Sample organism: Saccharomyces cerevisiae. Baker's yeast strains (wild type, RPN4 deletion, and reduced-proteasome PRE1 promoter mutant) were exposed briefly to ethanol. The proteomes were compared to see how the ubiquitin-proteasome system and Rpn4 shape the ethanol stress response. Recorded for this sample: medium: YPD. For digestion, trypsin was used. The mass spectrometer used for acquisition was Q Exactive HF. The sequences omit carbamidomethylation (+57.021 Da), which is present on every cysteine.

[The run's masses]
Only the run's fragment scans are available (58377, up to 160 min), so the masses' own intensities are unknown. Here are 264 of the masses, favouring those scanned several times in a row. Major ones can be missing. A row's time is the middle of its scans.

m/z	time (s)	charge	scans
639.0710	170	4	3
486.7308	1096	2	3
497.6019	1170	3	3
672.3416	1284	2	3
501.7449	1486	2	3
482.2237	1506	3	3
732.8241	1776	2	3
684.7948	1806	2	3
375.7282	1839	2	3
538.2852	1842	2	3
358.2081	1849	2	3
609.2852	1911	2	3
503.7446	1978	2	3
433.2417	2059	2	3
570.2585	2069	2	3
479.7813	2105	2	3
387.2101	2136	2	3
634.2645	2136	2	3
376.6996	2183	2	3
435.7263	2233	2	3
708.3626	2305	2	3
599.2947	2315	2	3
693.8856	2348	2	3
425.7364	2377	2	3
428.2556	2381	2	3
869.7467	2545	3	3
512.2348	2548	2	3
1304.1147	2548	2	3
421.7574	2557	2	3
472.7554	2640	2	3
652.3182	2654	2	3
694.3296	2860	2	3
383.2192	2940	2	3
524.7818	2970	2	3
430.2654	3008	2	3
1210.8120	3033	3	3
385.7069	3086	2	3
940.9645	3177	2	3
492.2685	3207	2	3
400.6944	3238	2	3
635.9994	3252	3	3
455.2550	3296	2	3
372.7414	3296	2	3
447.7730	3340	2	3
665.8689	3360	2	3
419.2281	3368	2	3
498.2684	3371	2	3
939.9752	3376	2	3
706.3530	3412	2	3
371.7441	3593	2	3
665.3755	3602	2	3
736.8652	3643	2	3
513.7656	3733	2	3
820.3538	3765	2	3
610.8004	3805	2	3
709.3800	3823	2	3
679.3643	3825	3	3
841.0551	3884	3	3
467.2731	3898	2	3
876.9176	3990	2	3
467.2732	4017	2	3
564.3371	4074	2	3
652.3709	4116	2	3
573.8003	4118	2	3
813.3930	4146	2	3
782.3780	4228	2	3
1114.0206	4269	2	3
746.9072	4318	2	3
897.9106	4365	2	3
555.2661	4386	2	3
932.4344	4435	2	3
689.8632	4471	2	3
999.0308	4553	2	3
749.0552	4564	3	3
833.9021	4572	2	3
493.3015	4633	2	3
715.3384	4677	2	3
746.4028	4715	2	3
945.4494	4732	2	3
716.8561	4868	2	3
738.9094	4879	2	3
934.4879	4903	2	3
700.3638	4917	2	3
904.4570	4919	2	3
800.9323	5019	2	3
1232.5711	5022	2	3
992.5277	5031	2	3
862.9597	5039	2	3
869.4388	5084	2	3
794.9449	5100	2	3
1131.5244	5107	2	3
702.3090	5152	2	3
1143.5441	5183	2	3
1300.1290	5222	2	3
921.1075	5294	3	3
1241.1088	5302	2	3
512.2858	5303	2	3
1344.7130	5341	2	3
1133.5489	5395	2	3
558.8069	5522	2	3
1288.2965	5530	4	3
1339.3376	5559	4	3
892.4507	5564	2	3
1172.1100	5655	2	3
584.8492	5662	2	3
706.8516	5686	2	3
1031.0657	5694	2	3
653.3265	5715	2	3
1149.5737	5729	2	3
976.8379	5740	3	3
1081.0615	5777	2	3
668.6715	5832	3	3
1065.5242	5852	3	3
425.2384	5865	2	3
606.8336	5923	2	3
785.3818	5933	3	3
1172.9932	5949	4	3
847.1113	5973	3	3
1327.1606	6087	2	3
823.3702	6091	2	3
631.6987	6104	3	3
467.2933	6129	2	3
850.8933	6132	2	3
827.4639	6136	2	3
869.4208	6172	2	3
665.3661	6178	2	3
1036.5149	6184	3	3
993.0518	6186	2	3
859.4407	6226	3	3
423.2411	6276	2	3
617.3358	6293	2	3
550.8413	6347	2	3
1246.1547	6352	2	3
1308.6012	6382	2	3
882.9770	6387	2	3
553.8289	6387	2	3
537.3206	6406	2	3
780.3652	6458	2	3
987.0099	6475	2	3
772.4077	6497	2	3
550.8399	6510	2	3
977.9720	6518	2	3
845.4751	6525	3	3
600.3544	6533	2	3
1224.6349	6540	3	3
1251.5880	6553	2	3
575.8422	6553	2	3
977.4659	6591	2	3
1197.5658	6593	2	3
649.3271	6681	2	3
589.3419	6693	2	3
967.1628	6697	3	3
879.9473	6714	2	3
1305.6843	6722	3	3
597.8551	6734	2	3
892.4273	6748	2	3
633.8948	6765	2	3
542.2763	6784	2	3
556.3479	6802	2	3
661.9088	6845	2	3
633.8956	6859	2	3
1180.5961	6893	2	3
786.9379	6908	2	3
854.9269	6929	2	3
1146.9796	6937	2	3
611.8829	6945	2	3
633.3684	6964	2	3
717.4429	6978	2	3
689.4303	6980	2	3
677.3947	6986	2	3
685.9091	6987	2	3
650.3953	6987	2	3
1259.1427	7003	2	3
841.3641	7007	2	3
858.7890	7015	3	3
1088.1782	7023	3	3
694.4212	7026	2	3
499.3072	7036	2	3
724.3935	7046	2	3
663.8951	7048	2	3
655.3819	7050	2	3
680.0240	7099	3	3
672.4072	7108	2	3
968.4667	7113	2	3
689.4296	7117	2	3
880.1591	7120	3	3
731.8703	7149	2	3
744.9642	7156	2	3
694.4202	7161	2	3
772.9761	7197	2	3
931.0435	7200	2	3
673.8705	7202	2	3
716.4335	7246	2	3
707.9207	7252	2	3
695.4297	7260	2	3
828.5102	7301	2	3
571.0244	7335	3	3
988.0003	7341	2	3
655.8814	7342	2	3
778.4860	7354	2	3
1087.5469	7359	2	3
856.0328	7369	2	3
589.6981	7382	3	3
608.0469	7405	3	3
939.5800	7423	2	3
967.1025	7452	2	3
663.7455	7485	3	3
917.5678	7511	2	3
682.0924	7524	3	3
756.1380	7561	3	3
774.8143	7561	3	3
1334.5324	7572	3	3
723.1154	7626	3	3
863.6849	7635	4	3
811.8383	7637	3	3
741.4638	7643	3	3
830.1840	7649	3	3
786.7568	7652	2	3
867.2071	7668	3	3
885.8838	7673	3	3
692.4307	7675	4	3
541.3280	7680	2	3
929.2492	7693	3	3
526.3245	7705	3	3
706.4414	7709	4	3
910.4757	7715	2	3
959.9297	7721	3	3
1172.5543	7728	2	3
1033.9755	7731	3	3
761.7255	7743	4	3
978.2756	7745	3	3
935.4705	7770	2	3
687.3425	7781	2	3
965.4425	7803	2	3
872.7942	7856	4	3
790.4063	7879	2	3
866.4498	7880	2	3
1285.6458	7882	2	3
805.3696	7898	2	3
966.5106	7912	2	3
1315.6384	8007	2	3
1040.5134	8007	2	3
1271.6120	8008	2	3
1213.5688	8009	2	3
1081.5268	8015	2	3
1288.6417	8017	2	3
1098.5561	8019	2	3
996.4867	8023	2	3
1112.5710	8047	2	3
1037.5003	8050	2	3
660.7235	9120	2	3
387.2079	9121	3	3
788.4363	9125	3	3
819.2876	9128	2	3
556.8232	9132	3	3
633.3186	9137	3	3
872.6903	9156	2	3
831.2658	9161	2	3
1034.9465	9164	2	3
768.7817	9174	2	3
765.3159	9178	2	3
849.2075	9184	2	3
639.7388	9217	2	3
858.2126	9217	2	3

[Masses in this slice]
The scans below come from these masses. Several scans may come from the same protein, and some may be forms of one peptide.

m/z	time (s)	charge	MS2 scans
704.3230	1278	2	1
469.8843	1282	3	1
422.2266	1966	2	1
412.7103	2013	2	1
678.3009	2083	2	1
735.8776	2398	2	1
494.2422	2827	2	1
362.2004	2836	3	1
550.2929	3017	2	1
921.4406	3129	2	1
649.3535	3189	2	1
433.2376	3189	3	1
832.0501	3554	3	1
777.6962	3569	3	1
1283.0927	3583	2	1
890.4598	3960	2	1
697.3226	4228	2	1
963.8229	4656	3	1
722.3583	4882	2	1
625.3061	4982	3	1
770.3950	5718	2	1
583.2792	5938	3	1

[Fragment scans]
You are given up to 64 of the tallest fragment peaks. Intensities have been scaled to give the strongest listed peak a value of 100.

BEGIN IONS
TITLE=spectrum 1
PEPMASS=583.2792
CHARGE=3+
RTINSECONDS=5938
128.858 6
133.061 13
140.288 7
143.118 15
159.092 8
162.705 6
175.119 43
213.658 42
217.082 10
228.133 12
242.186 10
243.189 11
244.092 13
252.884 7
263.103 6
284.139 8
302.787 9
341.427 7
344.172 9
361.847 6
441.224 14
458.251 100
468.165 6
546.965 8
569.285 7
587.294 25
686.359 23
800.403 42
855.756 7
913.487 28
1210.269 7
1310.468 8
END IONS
Peaks accounted for: 175.119 is y(1) +R; 458.251 is y(3) +PW; 587.294 is y(4) +E; 686.359 is y(5) +V; 800.403 is y(6) +N; 913.487 is y(7) +L; 244.092 is b(2) +DQ; 344.172 is y(2)-NH3; 441.224 is y(3)-NH3; 569.285 is y(4)-H2O; 217.082 is internal-TD; 228.133 is internal-LN; 263.103 is internal-DF; 284.139 is internal-PW; 159.092 is W immonium
Peptide: DQETDFVLNVEPWR (99%)

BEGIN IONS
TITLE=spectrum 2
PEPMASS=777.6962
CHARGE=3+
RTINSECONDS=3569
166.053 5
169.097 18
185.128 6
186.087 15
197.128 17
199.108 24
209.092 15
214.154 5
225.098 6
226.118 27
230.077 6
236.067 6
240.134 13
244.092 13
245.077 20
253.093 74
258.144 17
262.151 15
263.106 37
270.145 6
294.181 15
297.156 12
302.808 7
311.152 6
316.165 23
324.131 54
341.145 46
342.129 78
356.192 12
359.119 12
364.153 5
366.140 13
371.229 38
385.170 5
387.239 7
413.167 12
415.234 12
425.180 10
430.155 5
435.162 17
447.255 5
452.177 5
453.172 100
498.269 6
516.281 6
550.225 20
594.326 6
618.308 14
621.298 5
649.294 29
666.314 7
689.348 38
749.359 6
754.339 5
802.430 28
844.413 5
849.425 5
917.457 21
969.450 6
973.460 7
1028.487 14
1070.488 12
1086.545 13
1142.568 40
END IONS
Peaks accounted for: 618.308 is y(5); 689.348 is y(6) +A; 802.430 is y(7) +I; 917.457 is y(8) +D; 1142.568 is y(10) +PQ; 253.093 is b(2) +DH; 324.131 is b(3) +A; 453.172 is b(4) +E; 550.225 is b(5) +P; 649.294 is b(6) +V; 371.229 is y(3)-H2O; 1028.487 is y(9)-NH3; 435.162 is b(4)-H2O; 225.098 is a(2); 425.180 is a(4); 621.298 is a(6); 169.097 is internal-AP; 185.128 is internal-IA; 186.087 is internal-AN; 197.128 is internal-PV; 226.118 is internal-QP; 230.077 is internal-ND; 244.092 is internal-QD; 245.077 is internal-ED; 297.156 is internal-APQ; 341.145 is internal-PQD; 342.129 is internal-PED; 359.119 is internal-NDE; 413.167 is internal-PEDA; 430.155 is internal-ANDE
Peptide: DHAEPVQPEDAPQDIANDELK (99%)

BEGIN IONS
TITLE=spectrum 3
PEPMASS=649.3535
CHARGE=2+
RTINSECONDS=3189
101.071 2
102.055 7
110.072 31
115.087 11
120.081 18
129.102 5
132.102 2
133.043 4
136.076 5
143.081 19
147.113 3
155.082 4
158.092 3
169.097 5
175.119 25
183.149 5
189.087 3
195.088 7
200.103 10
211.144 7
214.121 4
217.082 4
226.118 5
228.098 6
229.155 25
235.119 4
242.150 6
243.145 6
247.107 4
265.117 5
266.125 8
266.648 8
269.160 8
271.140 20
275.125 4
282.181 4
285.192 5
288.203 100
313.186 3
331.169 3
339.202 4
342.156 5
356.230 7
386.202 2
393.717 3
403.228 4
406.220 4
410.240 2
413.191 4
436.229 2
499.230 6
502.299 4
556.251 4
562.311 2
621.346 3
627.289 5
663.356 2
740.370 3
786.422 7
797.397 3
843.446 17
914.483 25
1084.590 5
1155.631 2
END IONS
Peaks accounted for: 175.119 is y(1) +R; 288.203 is y(2) +I; 403.228 is y(3) +D; 502.299 is y(4) +V; 786.422 is y(6) +HF; 393.717 is y(6)²⁺; 843.446 is y(7) +G; 914.483 is y(8) +A; 1084.590 is y(10) +GI; 1155.631 is y(11) +A; 143.081 is b(2) +AA; 214.121 is b(3) +A; 271.140 is b(4) +G; 158.092 is y(1)-NH3; 386.202 is y(3)-NH3; 115.087 is a(2); 243.145 is a(4); 195.088 is internal-GH; 200.103 is internal-AAG; 242.150 is internal-AGI; 266.125 is internal-AGH; 313.186 is internal-AAGI; 342.156 is internal-GHF; 413.191 is internal-AGHF; 499.230 is internal-HFVD; 110.072 is H immonium; 120.081 is F immonium
Peptide: AAAGIAGHFVDIR (99%)

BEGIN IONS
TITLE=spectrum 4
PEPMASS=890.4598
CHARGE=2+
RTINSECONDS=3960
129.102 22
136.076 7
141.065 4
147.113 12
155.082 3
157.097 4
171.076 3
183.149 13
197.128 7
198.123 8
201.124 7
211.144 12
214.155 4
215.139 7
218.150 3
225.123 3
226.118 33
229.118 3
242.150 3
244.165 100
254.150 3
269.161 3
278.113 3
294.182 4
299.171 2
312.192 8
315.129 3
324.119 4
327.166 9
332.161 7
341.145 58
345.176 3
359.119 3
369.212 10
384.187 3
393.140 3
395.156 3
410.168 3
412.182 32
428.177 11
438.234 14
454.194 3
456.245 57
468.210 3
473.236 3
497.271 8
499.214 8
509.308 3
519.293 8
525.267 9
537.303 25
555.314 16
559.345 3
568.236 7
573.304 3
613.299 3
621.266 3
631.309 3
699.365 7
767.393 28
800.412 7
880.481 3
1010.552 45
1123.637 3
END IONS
Peaks accounted for: 147.113 is y(1) +K; 244.165 is y(2) +P; 456.245 is y(4) +PD; 555.314 is y(5) +V; 699.365 is y(7) +GS; 800.412 is y(8) +T; 1010.552 is y(10) +PI; 1123.637 is y(11) +L; 129.102 is y(1)-H2O; 438.234 is y(4)-H2O; 537.303 is y(5)-H2O; 497.271 is y(10)-NH3²⁺; 141.065 is b(2)-H2O; 454.194 is b(5)-NH3; 568.236 is b(6)-H2O; 183.149 is internal-LP-CO; 197.128 is internal-VP; 198.123 is internal-PQ-CO; 211.144 is internal-LP; 215.139 is internal-IT; 226.118 is internal-PQ; 294.182 is internal-PIT-H2O; 312.192 is internal-PIT; 315.129 is internal-QDA; 341.145 is internal-PQD; 345.176 is internal-TGSV; 369.212 is internal-PITG; 412.182 is internal-PQDA; 428.177 is internal-SPQD; 525.267 is internal-PQDAL
Peptide: GTSPQDALPITGSVPDPK (90%)

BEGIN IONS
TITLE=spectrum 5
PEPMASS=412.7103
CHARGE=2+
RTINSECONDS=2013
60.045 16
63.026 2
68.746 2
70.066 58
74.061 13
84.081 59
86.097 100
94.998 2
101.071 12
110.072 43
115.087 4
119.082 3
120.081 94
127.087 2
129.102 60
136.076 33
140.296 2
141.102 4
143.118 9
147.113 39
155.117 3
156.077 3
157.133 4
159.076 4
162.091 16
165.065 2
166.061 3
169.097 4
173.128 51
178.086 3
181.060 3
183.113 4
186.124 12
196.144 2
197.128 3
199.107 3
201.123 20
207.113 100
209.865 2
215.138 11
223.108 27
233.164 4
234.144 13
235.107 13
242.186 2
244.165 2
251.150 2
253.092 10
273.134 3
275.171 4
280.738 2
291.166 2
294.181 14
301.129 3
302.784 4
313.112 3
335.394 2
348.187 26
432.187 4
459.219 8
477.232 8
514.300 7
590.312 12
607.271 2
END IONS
Peaks accounted for: 147.113 is y(1) +K; 234.144 is y(2) +S; 291.166 is y(3) +G; 590.312 is y(6) +LEG; 235.107 is b(2) +SF; 348.187 is b(3) +L; 477.232 is b(4) +E; 129.102 is y(1)-H2O; 459.219 is b(4)-H2O; 60.045 is a(1); 207.113 is a(2); 84.081 is K-NH3 immonium; 86.097 is L/I immonium; 120.081 is F immonium
Peptide: SFLEGGSK (98%)

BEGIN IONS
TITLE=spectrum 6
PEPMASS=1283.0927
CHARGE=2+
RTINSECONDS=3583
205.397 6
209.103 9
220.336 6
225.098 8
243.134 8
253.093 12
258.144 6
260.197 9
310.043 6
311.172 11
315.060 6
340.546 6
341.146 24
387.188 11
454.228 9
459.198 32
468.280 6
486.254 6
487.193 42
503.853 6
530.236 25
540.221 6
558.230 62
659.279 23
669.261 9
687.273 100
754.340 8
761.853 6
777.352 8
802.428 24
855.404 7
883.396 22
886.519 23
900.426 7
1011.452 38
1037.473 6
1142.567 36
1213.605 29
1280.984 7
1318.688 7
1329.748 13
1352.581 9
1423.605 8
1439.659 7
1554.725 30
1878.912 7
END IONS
Compared with scan 2, this peptide measures about 234.10 Da heavier. Recurring here: scan 2's y(7) and y(10). Moved by the same mass: scan 2's b(2) to 487.193 (b(4) here), b(3) to 558.230 (b(5) here), b(4) to 687.273 (b(6) here), b(6) to 883.396 (b(8) here).
Peaks accounted for: 260.197 is y(2) +LK; 802.428 is y(7); 1142.567 is y(10) +PQD; 1213.605 is y(11) +A; 1554.725 is y(14) +PED; 1878.912 is y(17) +PVQ; 487.193 is b(4); 558.230 is b(5) +A; 687.273 is b(6) +E; 883.396 is b(8) +PV; 1011.452 is b(9) +Q; 1352.581 is b(12) +PED; 1423.605 is b(13) +A; 486.254 is y(4)-H2O; 900.426 is y(8)-NH3; 1439.659 is y(13)-H2O; 540.221 is b(5)-H2O; 669.261 is b(6)-H2O; 459.198 is a(4); 530.236 is a(5); 659.279 is a(6); 855.404 is a(8); 209.103 is internal-HA; 225.098 is internal-DH-CO; 243.134 is internal-EL; 253.093 is internal-DH; 341.146 is internal-PQD; 454.228 is internal-EPVQ
Peptide: AYDHAEPVQPEDAPQDIANDELK (90%)

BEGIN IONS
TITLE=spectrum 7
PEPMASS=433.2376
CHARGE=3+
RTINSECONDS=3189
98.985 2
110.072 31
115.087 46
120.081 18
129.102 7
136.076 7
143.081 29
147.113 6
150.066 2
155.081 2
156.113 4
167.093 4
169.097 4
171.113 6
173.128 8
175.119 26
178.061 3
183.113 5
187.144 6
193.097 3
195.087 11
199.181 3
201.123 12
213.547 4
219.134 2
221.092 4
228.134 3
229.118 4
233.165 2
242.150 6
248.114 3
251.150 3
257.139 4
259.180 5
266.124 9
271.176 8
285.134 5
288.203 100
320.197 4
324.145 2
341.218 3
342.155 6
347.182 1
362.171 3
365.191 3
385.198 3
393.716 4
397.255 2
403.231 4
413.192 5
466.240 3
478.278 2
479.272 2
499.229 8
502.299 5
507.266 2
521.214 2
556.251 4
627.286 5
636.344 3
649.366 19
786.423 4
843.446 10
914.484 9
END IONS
The same neutral mass as scan 3, at another charge and at about the same time. Recurring here: scan 3's y(1), y(2), y(3), y(4), y(6), y(6)²⁺, y(7) and y(8).
Peaks accounted for: 175.119 is y(1) +R; 288.203 is y(2) +I; 403.231 is y(3) +D; 502.299 is y(4) +V; 649.366 is y(5) +F; 786.423 is y(6) +H; 393.716 is y(6)²⁺; 843.446 is y(7) +G; 914.484 is y(8) +A; 143.081 is b(2) +AA; 271.176 is y(2)-NH3; 115.087 is a(2); 167.093 is internal-GH-CO; 171.113 is internal-GI; 195.087 is internal-GH; 201.123 is internal-DI-CO; 229.118 is internal-DI; 242.150 is internal-AGI; 257.139 is internal-HF-CO; 266.124 is internal-AGH; 285.134 is internal-HF; 342.155 is internal-GHF; 362.171 is internal-FVD; 413.192 is internal-AGHF; 499.229 is internal-HFVD; 110.072 is H immonium; 120.081 is F immonium
Peptide: AAAGIAGHFVDIR (99%)

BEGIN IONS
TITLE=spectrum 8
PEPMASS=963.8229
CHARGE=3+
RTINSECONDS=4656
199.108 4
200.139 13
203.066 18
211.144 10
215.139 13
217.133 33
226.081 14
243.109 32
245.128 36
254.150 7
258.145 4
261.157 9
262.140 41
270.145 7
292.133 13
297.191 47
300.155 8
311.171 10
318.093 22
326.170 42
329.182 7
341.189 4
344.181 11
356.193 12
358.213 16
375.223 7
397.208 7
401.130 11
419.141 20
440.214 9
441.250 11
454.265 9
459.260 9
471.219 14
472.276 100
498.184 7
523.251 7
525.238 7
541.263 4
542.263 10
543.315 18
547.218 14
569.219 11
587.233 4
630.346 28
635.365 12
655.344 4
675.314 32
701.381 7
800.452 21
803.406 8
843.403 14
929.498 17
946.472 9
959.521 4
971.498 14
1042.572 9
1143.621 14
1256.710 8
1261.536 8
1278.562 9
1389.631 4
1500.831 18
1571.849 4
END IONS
Peaks accounted for: 262.140 is y(2) +DK; 375.223 is y(3) +L; 472.276 is y(4) +P; 543.315 is y(5) +A; 630.346 is y(6) +S; 800.452 is y(8) +GI; 929.498 is y(9) +E; 1042.572 is y(10) +L; 1143.621 is y(11) +T; 1256.710 is y(12) +L; 1500.831 is y(14) +PF; 203.066 is b(2) +SD; 318.093 is b(3) +D; 419.141 is b(4) +T; 587.233 is b(6) +PA; 1261.536 is b(13); 1389.631 is b(14) +K; 454.265 is y(4)-H2O; 401.130 is b(4)-H2O; 498.184 is b(5)-H2O; 569.219 is b(6)-H2O; 199.108 is internal-TP; 200.139 is internal-AK; 211.144 is internal-PL; 215.139 is internal-LT; 217.133 is internal-PF-CO; 245.128 is internal-PF; 258.145 is internal-GIS; 270.145 is internal-TPA; 297.191 is internal-PAK; 300.155 is internal-LEG; 326.170 is internal-PLD; 329.182 is internal-GISA; 344.181 is internal-TLE; 358.213 is internal-PFL; 397.208 is internal-APLD; 459.260 is internal-PFLT; 547.218 is internal-PSSSGM
Peptide: SDDTPAKPSSSGMKPFLTLEGISAPLDK (99%)

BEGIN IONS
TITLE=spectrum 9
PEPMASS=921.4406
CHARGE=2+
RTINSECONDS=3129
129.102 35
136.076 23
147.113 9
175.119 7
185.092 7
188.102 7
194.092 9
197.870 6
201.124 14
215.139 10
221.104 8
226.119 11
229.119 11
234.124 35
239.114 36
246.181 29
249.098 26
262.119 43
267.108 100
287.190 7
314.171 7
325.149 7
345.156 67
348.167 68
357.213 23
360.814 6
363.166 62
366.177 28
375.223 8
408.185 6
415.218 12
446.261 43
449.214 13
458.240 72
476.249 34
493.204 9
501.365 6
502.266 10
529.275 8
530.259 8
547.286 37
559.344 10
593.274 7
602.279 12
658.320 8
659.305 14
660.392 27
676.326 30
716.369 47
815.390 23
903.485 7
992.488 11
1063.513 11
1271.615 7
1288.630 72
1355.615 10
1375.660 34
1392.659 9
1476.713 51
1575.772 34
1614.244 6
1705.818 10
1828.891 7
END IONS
Peaks accounted for: 175.119 is y(1) +R; 716.369 is y(7); 992.488 is y(9) +FE; 1063.513 is y(10) +A; 1288.630 is y(12) +PQ; 1375.660 is y(13) +S; 1476.713 is y(14) +T; 1575.772 is y(15) +V; 267.108 is b(2) +HE; 366.177 is b(3) +V; 1271.615 is y(12)-NH3; 249.098 is b(2)-H2O; 348.167 is b(3)-H2O; 449.214 is b(4)-H2O; 239.114 is a(2)
Peptide: HEVTSPQAFEGLENAGR (99%)

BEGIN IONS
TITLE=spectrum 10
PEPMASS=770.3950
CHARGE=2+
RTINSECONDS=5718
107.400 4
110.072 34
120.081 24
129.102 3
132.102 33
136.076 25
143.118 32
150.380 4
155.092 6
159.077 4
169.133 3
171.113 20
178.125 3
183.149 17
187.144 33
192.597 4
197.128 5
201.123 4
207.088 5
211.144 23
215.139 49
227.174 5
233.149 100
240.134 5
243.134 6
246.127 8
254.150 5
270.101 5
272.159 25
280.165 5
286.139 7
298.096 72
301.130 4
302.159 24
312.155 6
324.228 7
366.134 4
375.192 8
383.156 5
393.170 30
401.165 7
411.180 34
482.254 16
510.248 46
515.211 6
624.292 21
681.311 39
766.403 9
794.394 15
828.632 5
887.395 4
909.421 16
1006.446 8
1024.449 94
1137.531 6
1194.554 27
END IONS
Peaks accounted for: 132.102 is y(1) +L; 233.149 is y(2) +T; 298.096 is b(2) +HC; 411.180 is b(3) +L; 510.248 is b(4) +V; 624.292 is b(5) +N; 681.311 is b(6) +G; 794.394 is b(7) +L; 909.421 is b(8) +D; 1024.449 is b(9) +D; 1137.531 is b(10) +I; 1194.554 is b(11) +G; 215.139 is y(2)-H2O; 393.170 is b(3)-H2O; 1006.446 is b(9)-H2O; 270.101 is a(2); 482.254 is a(4); 766.403 is a(7); 143.118 is internal-GL-CO; 171.113 is internal-GL; 254.150 is internal-GIT-H2O; 272.159 is internal-GIT; 286.139 is internal-GLD; 401.165 is internal-GLDD; 110.072 is H immonium
Peptide: HCLVNGLDDIGITL (99%)

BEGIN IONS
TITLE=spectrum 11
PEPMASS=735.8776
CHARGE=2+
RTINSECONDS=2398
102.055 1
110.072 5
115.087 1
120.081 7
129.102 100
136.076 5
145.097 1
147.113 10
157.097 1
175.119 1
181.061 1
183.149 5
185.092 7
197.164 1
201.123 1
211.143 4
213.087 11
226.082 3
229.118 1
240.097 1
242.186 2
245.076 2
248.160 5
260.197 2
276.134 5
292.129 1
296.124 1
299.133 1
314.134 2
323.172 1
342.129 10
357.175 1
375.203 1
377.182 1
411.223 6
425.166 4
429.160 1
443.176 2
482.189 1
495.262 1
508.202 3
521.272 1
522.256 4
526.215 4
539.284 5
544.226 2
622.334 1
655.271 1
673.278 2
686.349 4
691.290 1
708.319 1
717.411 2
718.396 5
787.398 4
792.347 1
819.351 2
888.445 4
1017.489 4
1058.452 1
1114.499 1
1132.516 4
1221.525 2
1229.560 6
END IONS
Peaks accounted for: 147.113 is y(1) +K; 248.160 is y(2) +T; 411.223 is y(3) +Y; 539.284 is y(4) +Q; 686.349 is y(5) +F; 787.398 is y(6) +T; 888.445 is y(7) +T; 1017.489 is y(8) +E; 1132.516 is y(9) +D; 1229.560 is y(10) +P; 242.186 is b(2) +IK; 129.102 is y(1)-H2O; 521.272 is y(4)-H2O; 522.256 is y(4)-NH3; 1114.499 is y(9)-H2O; 342.129 is internal-PDE; 377.182 is internal-TFQ; 443.176 is internal-PDET; 544.226 is internal-PDETT; 691.290 is internal-PDETTF; 102.055 is E immonium; 120.081 is F immonium; 136.076 is Y immonium
Peptide: IKPDETTFQYTK (99%)

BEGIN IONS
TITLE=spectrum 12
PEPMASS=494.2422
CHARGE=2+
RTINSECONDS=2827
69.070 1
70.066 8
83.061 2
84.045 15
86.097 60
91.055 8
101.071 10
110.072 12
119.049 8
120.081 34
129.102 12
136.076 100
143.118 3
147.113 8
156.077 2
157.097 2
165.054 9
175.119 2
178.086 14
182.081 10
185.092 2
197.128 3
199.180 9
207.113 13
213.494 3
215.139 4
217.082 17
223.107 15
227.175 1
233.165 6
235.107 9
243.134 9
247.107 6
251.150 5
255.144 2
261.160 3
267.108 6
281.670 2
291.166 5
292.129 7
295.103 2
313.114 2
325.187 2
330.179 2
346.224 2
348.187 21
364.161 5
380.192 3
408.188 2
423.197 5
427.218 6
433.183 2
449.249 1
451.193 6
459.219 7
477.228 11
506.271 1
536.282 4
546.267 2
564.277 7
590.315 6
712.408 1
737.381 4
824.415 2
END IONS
Compared with scan 5, the neutral mass is about 163.06 Da heavier. Recurring here: that scan's y(1), y(3) and y(6).
Peaks accounted for: 147.113 is y(1) +K; 291.166 is y(3) +GS; 348.187 is y(4) +G; 477.228 is y(5) +E; 590.315 is y(6) +L; 737.381 is y(7) +F; 824.415 is y(8) +S; 129.102 is y(1)-H2O; 330.179 is y(4)-H2O; 459.219 is y(5)-H2O; 223.107 is a(2); 207.113 is internal-SF-CO; 215.139 is internal-LE-CO; 233.165 is internal-FL-CO; 235.107 is internal-SF; 243.134 is internal-LE; 261.160 is internal-FL; 84.045 is E-H2O immonium; 86.097 is L/I immonium; 120.081 is F immonium; 136.076 is Y immonium
Peptide: YSFLEGGSK (99%)

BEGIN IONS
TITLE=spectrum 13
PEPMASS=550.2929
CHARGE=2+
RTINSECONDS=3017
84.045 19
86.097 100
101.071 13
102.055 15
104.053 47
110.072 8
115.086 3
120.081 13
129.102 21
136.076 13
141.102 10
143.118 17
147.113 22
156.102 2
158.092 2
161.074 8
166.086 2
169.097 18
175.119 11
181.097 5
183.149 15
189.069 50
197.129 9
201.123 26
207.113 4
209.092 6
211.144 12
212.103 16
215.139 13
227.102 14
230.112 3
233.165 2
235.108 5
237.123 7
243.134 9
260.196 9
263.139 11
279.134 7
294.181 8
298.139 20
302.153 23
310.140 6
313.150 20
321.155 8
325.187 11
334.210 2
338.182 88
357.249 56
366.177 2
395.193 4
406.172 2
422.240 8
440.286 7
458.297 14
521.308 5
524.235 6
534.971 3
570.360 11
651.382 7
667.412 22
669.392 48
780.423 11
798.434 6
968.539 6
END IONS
Peaks accounted for: 147.113 is y(1) +K; 260.196 is y(2) +L; 357.249 is y(3) +P; 458.297 is y(4) +T; 669.392 is y(6) +PN; 798.434 is y(7) +E; 968.539 is y(9) +GL; 189.069 is b(2) +MG; 302.153 is b(3) +L; 129.102 is y(1)-H2O; 440.286 is y(4)-H2O; 651.382 is y(6)-H2O; 780.423 is y(7)-H2O; 161.074 is a(2); 183.149 is internal-PL-CO; 209.092 is internal-EP-H2O; 211.144 is internal-PL; 212.103 is internal-PN; 215.139 is internal-LE-CO; 227.102 is internal-EP; 243.134 is internal-LE; 313.150 is internal-PNT; 84.045 is E-H2O immonium; 86.097 is L/I immonium; 102.055 is E immonium; 104.053 is M immonium
Peptide: MGLEPNTPLK (99%)

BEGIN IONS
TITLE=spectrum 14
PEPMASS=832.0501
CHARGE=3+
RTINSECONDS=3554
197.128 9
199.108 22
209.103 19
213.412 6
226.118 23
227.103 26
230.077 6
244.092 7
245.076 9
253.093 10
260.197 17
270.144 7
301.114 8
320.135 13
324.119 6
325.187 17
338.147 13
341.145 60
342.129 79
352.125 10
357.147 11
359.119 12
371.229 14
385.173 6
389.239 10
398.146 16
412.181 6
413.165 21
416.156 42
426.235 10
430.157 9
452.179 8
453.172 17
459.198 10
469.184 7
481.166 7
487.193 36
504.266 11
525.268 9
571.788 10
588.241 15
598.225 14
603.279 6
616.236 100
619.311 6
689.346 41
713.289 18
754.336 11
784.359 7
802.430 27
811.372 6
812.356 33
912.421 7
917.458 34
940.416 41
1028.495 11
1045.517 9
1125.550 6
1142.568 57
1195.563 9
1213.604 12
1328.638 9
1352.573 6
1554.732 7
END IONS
Against scan 6, this peptide measures about 71.04 Da lighter. Recurring here: that scan's y(2), y(7), y(10), y(11) and y(14). Moved by the same mass: scan 6's b(4) to 416.156 (b(3) here), b(5) to 487.193 (b(4) here), b(6) to 616.236 (b(5) here), b(8) to 812.356 (b(7) here), b(9) to 940.416 (b(8) here).
Peaks accounted for: 260.197 is y(2) +LK; 389.239 is y(3) +E; 504.266 is y(4) +D; 689.346 is y(6) +AN; 802.430 is y(7) +I; 917.458 is y(8) +D; 1045.517 is y(9) +Q; 1142.568 is y(10) +P; 571.788 is y(10)²⁺; 1213.604 is y(11) +A; 1328.638 is y(12) +D; 1554.732 is y(14) +PE; 416.156 is b(3) +YDH; 487.193 is b(4) +A; 616.236 is b(5) +E; 713.289 is b(6) +P; 357.147 is b(6)²⁺; 812.356 is b(7) +V; 940.416 is b(8) +Q; 1352.573 is b(12); 371.229 is y(3)-H2O; 1028.495 is y(9)-NH3; 1125.550 is y(10)-NH3; 398.146 is b(3)-H2O; 469.184 is b(4)-H2O; 598.225 is b(5)-H2O; 459.198 is a(4); 588.241 is a(5); 784.359 is a(7); 912.421 is a(8); 197.128 is internal-PV; 199.108 is internal-EP-CO; 209.103 is internal-HA; 226.118 is internal-QP; 227.103 is internal-EP; 230.077 is internal-ND; 244.092 is internal-QD; 245.076 is internal-ED; 253.093 is internal-DH; 301.114 is internal-AND; 320.135 is internal-HAE-H2O; 324.119 is internal-PED-H2O; 325.187 is internal-PVQ; 338.147 is internal-HAE; 341.145 is internal-PQD; 342.129 is internal-PED; 359.119 is internal-NDE; 412.181 is internal-DAPQ; 413.165 is internal-PEDA; 430.157 is internal-ANDE; 453.172 is internal-DHAE; 525.268 is internal-PQDIA
Peptide: YDHAEPVQPEDAPQDIANDELK (99%)

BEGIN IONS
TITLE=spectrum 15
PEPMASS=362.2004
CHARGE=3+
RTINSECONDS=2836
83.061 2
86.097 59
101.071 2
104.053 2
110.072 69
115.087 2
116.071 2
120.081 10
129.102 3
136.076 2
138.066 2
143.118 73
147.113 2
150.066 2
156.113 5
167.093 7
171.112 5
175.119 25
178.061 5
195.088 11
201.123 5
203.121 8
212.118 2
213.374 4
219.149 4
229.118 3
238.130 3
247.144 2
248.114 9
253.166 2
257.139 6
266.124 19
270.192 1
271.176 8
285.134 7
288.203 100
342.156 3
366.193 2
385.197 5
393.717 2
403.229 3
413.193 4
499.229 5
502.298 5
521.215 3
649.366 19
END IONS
Relative to scan 7, the neutral mass is about 213.11 Da lighter. The peaks in common include scan 7's y(1), y(2), y(3), y(4), y(5) and y(6)²⁺.
Peaks accounted for: 175.119 is y(1) +R; 288.203 is y(2) +I; 403.229 is y(3) +D; 502.298 is y(4) +V; 649.366 is y(5) +F; 393.717 is y(6)²⁺ +H; 171.112 is b(2) +GI; 270.192 is y(2)-H2O; 271.176 is y(2)-NH3; 143.118 is a(2); 167.093 is internal-GH-CO; 195.088 is internal-GH; 201.123 is internal-DI-CO; 219.149 is internal-FV-CO; 229.118 is internal-DI; 247.144 is internal-FV; 257.139 is internal-HF-CO; 266.124 is internal-AGH; 285.134 is internal-HF; 342.156 is internal-GHF; 413.193 is internal-AGHF; 499.229 is internal-HFVD; 86.097 is L/I immonium; 110.072 is H immonium; 120.081 is F immonium
Peptide: GIAGHFVDIR (99%)

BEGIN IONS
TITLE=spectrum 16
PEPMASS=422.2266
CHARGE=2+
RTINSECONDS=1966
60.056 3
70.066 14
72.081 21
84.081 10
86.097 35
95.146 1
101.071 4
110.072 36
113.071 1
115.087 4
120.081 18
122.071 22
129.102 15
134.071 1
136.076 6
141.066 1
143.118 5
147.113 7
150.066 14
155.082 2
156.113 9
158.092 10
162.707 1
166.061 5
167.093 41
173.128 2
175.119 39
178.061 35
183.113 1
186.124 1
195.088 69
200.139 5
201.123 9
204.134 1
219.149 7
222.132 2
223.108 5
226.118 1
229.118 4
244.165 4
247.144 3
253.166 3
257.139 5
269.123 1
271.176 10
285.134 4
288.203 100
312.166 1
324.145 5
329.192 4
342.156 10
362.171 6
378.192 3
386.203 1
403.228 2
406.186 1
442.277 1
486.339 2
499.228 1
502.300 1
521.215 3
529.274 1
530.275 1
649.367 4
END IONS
Against scan 15, the neutral mass is about 241.14 Da lighter. Shared peaks include that scan's y(1), y(2), y(3), y(4) and y(5).
Peaks accounted for: 175.119 is y(1) +R; 288.203 is y(2) +I; 403.228 is y(3) +D; 502.300 is y(4) +V; 649.367 is y(5) +F; 195.088 is b(2) +GH; 342.156 is b(3) +F; 158.092 is y(1)-NH3; 271.176 is y(2)-NH3; 386.203 is y(3)-NH3; 324.145 is b(3)-H2O; 167.093 is a(2); 201.123 is internal-DI-CO; 219.149 is internal-FV-CO; 229.118 is internal-DI; 247.144 is internal-FV; 257.139 is internal-HF-CO; 285.134 is internal-HF; 362.171 is internal-FVD; 499.228 is internal-HFVD; 72.081 is V immonium; 86.097 is L/I immonium; 110.072 is H immonium; 120.081 is F immonium
Peptide: GHFVDIR (95%)

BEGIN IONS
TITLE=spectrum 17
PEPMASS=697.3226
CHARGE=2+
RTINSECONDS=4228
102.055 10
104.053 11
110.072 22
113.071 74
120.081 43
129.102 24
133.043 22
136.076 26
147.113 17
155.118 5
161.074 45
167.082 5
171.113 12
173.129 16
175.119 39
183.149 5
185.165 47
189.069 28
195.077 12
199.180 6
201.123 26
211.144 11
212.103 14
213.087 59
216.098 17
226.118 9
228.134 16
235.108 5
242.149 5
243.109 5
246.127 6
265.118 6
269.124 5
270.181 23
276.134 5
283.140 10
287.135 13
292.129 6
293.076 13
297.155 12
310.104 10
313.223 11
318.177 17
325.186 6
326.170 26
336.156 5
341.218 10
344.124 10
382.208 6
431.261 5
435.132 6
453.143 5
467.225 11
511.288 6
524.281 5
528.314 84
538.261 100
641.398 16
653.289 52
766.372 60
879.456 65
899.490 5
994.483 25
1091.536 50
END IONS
Peaks accounted for: 175.119 is y(1) +R; 467.225 is y(3) +YE; 538.261 is y(4) +A; 653.289 is y(5) +D; 766.372 is y(6) +L; 879.456 is y(7) +I; 994.483 is y(8) +D; 1091.536 is y(9) +P; 189.069 is b(2) +GM; 287.135 is y(2)-NH3; 161.074 is a(2); 326.170 is internal-PDI; 102.055 is E immonium; 104.053 is M immonium; 136.076 is Y immonium
Peptide: GMNPDILDAYER (99%)

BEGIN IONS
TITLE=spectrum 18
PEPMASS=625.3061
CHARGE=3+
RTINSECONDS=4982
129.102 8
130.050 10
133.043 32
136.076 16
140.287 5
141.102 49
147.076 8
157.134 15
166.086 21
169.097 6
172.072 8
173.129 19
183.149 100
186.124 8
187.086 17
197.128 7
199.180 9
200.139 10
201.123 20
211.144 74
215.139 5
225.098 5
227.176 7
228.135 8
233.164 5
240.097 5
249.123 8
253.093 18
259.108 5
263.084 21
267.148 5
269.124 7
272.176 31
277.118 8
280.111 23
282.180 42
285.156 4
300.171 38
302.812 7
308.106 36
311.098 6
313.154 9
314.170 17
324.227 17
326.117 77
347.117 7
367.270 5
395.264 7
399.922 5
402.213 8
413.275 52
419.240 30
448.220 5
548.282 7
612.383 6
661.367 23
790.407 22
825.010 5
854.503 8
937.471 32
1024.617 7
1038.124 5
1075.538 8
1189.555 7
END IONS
Peaks accounted for: 419.240 is y(3) +PFR; 548.282 is y(4) +E; 661.367 is y(5) +I; 790.407 is y(6) +E; 937.471 is y(7) +F; 1189.555 is y(9) +DH; 402.213 is y(3)-NH3
Peptide: SDGNVLVDHFEIEPFR (90%)

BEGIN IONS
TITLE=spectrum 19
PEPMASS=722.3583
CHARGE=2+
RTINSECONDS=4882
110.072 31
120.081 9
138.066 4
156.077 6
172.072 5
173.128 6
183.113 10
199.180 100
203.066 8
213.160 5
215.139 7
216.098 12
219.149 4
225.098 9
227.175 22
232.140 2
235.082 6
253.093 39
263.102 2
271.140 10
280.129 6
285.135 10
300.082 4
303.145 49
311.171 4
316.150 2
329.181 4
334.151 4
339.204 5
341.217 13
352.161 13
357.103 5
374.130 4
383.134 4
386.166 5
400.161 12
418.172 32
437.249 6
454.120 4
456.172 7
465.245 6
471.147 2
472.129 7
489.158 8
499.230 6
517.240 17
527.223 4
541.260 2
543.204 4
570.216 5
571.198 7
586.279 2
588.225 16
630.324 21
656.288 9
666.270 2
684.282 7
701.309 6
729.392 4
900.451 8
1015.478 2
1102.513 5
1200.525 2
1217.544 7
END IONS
Peaks accounted for: 303.145 is y(2) +HF; 418.172 is y(3) +D; 517.240 is y(4) +V; 630.324 is y(5) +L; 729.392 is y(6) +V; 900.451 is y(8) +GN; 1015.478 is y(9) +D; 1102.513 is y(10) +S; 1217.544 is y(11) +D; 227.175 is b(2) +IL; 285.135 is y(2)-H2O; 400.161 is y(3)-H2O; 499.230 is y(4)-H2O; 1200.525 is y(11)-NH3; 199.180 is a(2); 172.072 is internal-GN; 203.066 is internal-DS; 213.160 is internal-VL; 225.098 is internal-DH-CO; 253.093 is internal-DH; 271.140 is internal-GNV; 316.150 is internal-LDS; 352.161 is internal-VDH; 374.130 is internal-SDGN; 386.166 is internal-DGNV; 465.245 is internal-LVDH; 110.072 is H immonium; 120.081 is F immonium
Peptide: ILDSDGNVLVDHF (99%)

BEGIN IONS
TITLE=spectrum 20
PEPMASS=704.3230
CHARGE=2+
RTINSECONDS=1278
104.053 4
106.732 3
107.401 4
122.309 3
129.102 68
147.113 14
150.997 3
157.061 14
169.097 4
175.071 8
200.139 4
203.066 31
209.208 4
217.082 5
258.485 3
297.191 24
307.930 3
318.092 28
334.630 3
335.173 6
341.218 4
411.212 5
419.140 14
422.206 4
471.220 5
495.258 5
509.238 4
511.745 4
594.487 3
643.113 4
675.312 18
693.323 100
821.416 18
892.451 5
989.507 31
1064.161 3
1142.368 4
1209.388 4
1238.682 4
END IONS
Against scan 8, the neutral mass is about 1481.82 Da lighter. The peaks in common include that scan's b(2), b(3) and b(4).
Peaks accounted for: 147.113 is y(1) +K; 335.173 is y(3) +GM; 422.206 is y(4) +S; 509.238 is y(5) +S; 693.323 is y(7) +PS; 821.416 is y(8) +K; 411.212 is y(8)²⁺; 892.451 is y(9) +A; 989.507 is y(10) +P; 495.258 is y(10)²⁺; 203.066 is b(2) +SD; 318.092 is b(3) +D; 419.140 is b(4) +T; 129.102 is y(1)-H2O; 675.312 is y(7)-H2O; 175.071 is a(2); 169.097 is internal-PA; 200.139 is internal-AK; 217.082 is internal-DT; 297.191 is internal-PAK; 104.053 is M immonium
Peptide: SDDTPAKPSSSGMK (99%)

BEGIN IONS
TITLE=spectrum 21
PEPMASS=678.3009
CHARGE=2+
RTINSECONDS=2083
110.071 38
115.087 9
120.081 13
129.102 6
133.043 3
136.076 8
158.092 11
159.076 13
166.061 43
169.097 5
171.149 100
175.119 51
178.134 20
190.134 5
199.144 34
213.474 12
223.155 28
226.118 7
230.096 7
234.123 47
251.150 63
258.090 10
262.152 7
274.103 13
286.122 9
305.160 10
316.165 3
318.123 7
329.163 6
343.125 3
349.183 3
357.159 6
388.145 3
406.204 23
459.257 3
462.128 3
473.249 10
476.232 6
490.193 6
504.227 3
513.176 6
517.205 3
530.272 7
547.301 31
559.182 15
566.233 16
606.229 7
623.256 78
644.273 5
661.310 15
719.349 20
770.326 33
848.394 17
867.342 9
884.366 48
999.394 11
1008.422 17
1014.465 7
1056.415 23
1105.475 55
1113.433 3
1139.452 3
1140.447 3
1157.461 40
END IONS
Peaks accounted for: 175.119 is y(1) +R; 262.152 is y(2) +S; 349.183 is y(3) +S; 406.204 is y(4) +G; 566.233 is y(5) +C; 623.256 is y(6) +G; 770.326 is y(7) +F; 884.366 is y(8) +N; 999.394 is y(9) +D; 1056.415 is y(10) +G; 1157.461 is y(11) +T; 199.144 is b(2) +VV; 158.092 is y(1)-NH3; 606.229 is y(6)-NH3; 867.342 is y(8)-NH3; 1139.452 is y(11)-H2O; 171.149 is a(2); 159.076 is internal-TG; 274.103 is internal-TGD; 388.145 is internal-TGDN; 120.081 is F immonium; 133.043 is C(cam) immonium; 1140.447 is y(11)-H2O+i
Peptide: VVTGDNFGCGSSR (99%)

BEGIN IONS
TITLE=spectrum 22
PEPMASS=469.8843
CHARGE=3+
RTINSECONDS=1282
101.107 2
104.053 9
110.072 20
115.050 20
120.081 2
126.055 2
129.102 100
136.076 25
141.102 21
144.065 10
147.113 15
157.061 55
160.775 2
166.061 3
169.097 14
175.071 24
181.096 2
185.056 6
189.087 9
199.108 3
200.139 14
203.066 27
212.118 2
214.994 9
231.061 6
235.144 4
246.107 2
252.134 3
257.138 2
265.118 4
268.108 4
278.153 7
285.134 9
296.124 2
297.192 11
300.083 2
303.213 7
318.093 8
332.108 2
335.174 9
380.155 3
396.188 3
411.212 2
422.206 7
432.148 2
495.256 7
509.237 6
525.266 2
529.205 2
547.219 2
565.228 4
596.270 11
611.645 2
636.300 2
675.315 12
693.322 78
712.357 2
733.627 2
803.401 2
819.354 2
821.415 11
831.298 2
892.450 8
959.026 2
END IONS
Same neutral mass as scan 20, at another charge and at about the same time. Shared peaks include that scan's y(3), y(4), y(5), y(7), y(8), y(8)²⁺, y(9) and y(10)²⁺.
Peaks accounted for: 147.113 is y(1) +K; 278.153 is y(2) +M; 335.174 is y(3) +G; 422.206 is y(4) +S; 509.237 is y(5) +S; 596.270 is y(6) +S; 693.322 is y(7) +P; 821.415 is y(8) +K; 411.212 is y(8)²⁺; 892.450 is y(9) +A; 495.256 is y(10)²⁺ +P; 203.066 is b(2) +SD; 318.093 is b(3) +D; 129.102 is y(1)-H2O; 675.315 is y(7)-H2O; 803.401 is y(8)-H2O; 185.056 is b(2)-H2O; 300.083 is b(3)-H2O; 175.071 is a(2); 297.192 is internal-PAK; 332.108 is internal-DDT; 547.219 is internal-PSSSGM; 101.107 is K immonium; 104.053 is M immonium
Peptide: SDDTPAKPSSSGMK (99%)

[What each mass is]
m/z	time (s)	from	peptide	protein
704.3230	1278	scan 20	SDDTPAKPSSSGMK	LEU1
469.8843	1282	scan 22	SDDTPAKPSSSGMK	LEU1
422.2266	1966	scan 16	GHFVDIR	LEU1
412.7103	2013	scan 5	SFLEGGSK	LEU1
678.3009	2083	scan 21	VVTGDNFGCGSSR	LEU1
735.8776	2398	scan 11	IKPDETTFQYTK	LEU1
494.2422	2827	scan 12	YSFLEGGSK	LEU1
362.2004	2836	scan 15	GIAGHFVDIR	LEU1
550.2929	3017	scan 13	MGLEPNTPLK	LEU1
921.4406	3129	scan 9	HEVTSPQAFEGLENAGR	LEU1
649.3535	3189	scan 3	AAAGIAGHFVDIR	LEU1
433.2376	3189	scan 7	AAAGIAGHFVDIR	LEU1
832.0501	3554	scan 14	YDHAEPVQPEDAPQDIANDELK	LEU1
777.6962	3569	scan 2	DHAEPVQPEDAPQDIANDELK	LEU1
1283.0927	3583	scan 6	AYDHAEPVQPEDAPQDIANDELK	LEU1
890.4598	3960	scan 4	GTSPQDALPITGSVPDPK	LEU1
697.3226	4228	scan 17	GMNPDILDAYER	LEU1
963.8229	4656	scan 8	SDDTPAKPSSSGMKPFLTLEGISAPLDK	LEU1
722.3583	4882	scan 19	ILDSDGNVLVDHF	LEU1
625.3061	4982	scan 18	SDGNVLVDHFEIEPFR	LEU1
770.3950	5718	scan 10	HCLVNGLDDIGITL	LEU1
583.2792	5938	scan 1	DQETDFVLNVEPWR	LEU1

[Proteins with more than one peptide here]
- Scans 1, 2, 3, 4, 5, 6, 7, 8, 9, 10, 11, 12, 13, 14, 15, 16, 17, 18, 19, 20, 21 and 22: 20 peptides of 3-isopropylmalate dehydratase (LEU1, P07264). These scans cover residues 40-56, 246-257, 304-321, 339-348, 426-437, 465-477, 505-527, 533-560, 600-613, 619-631, 697-715, 717-730 and 747-755 of its 779 residues.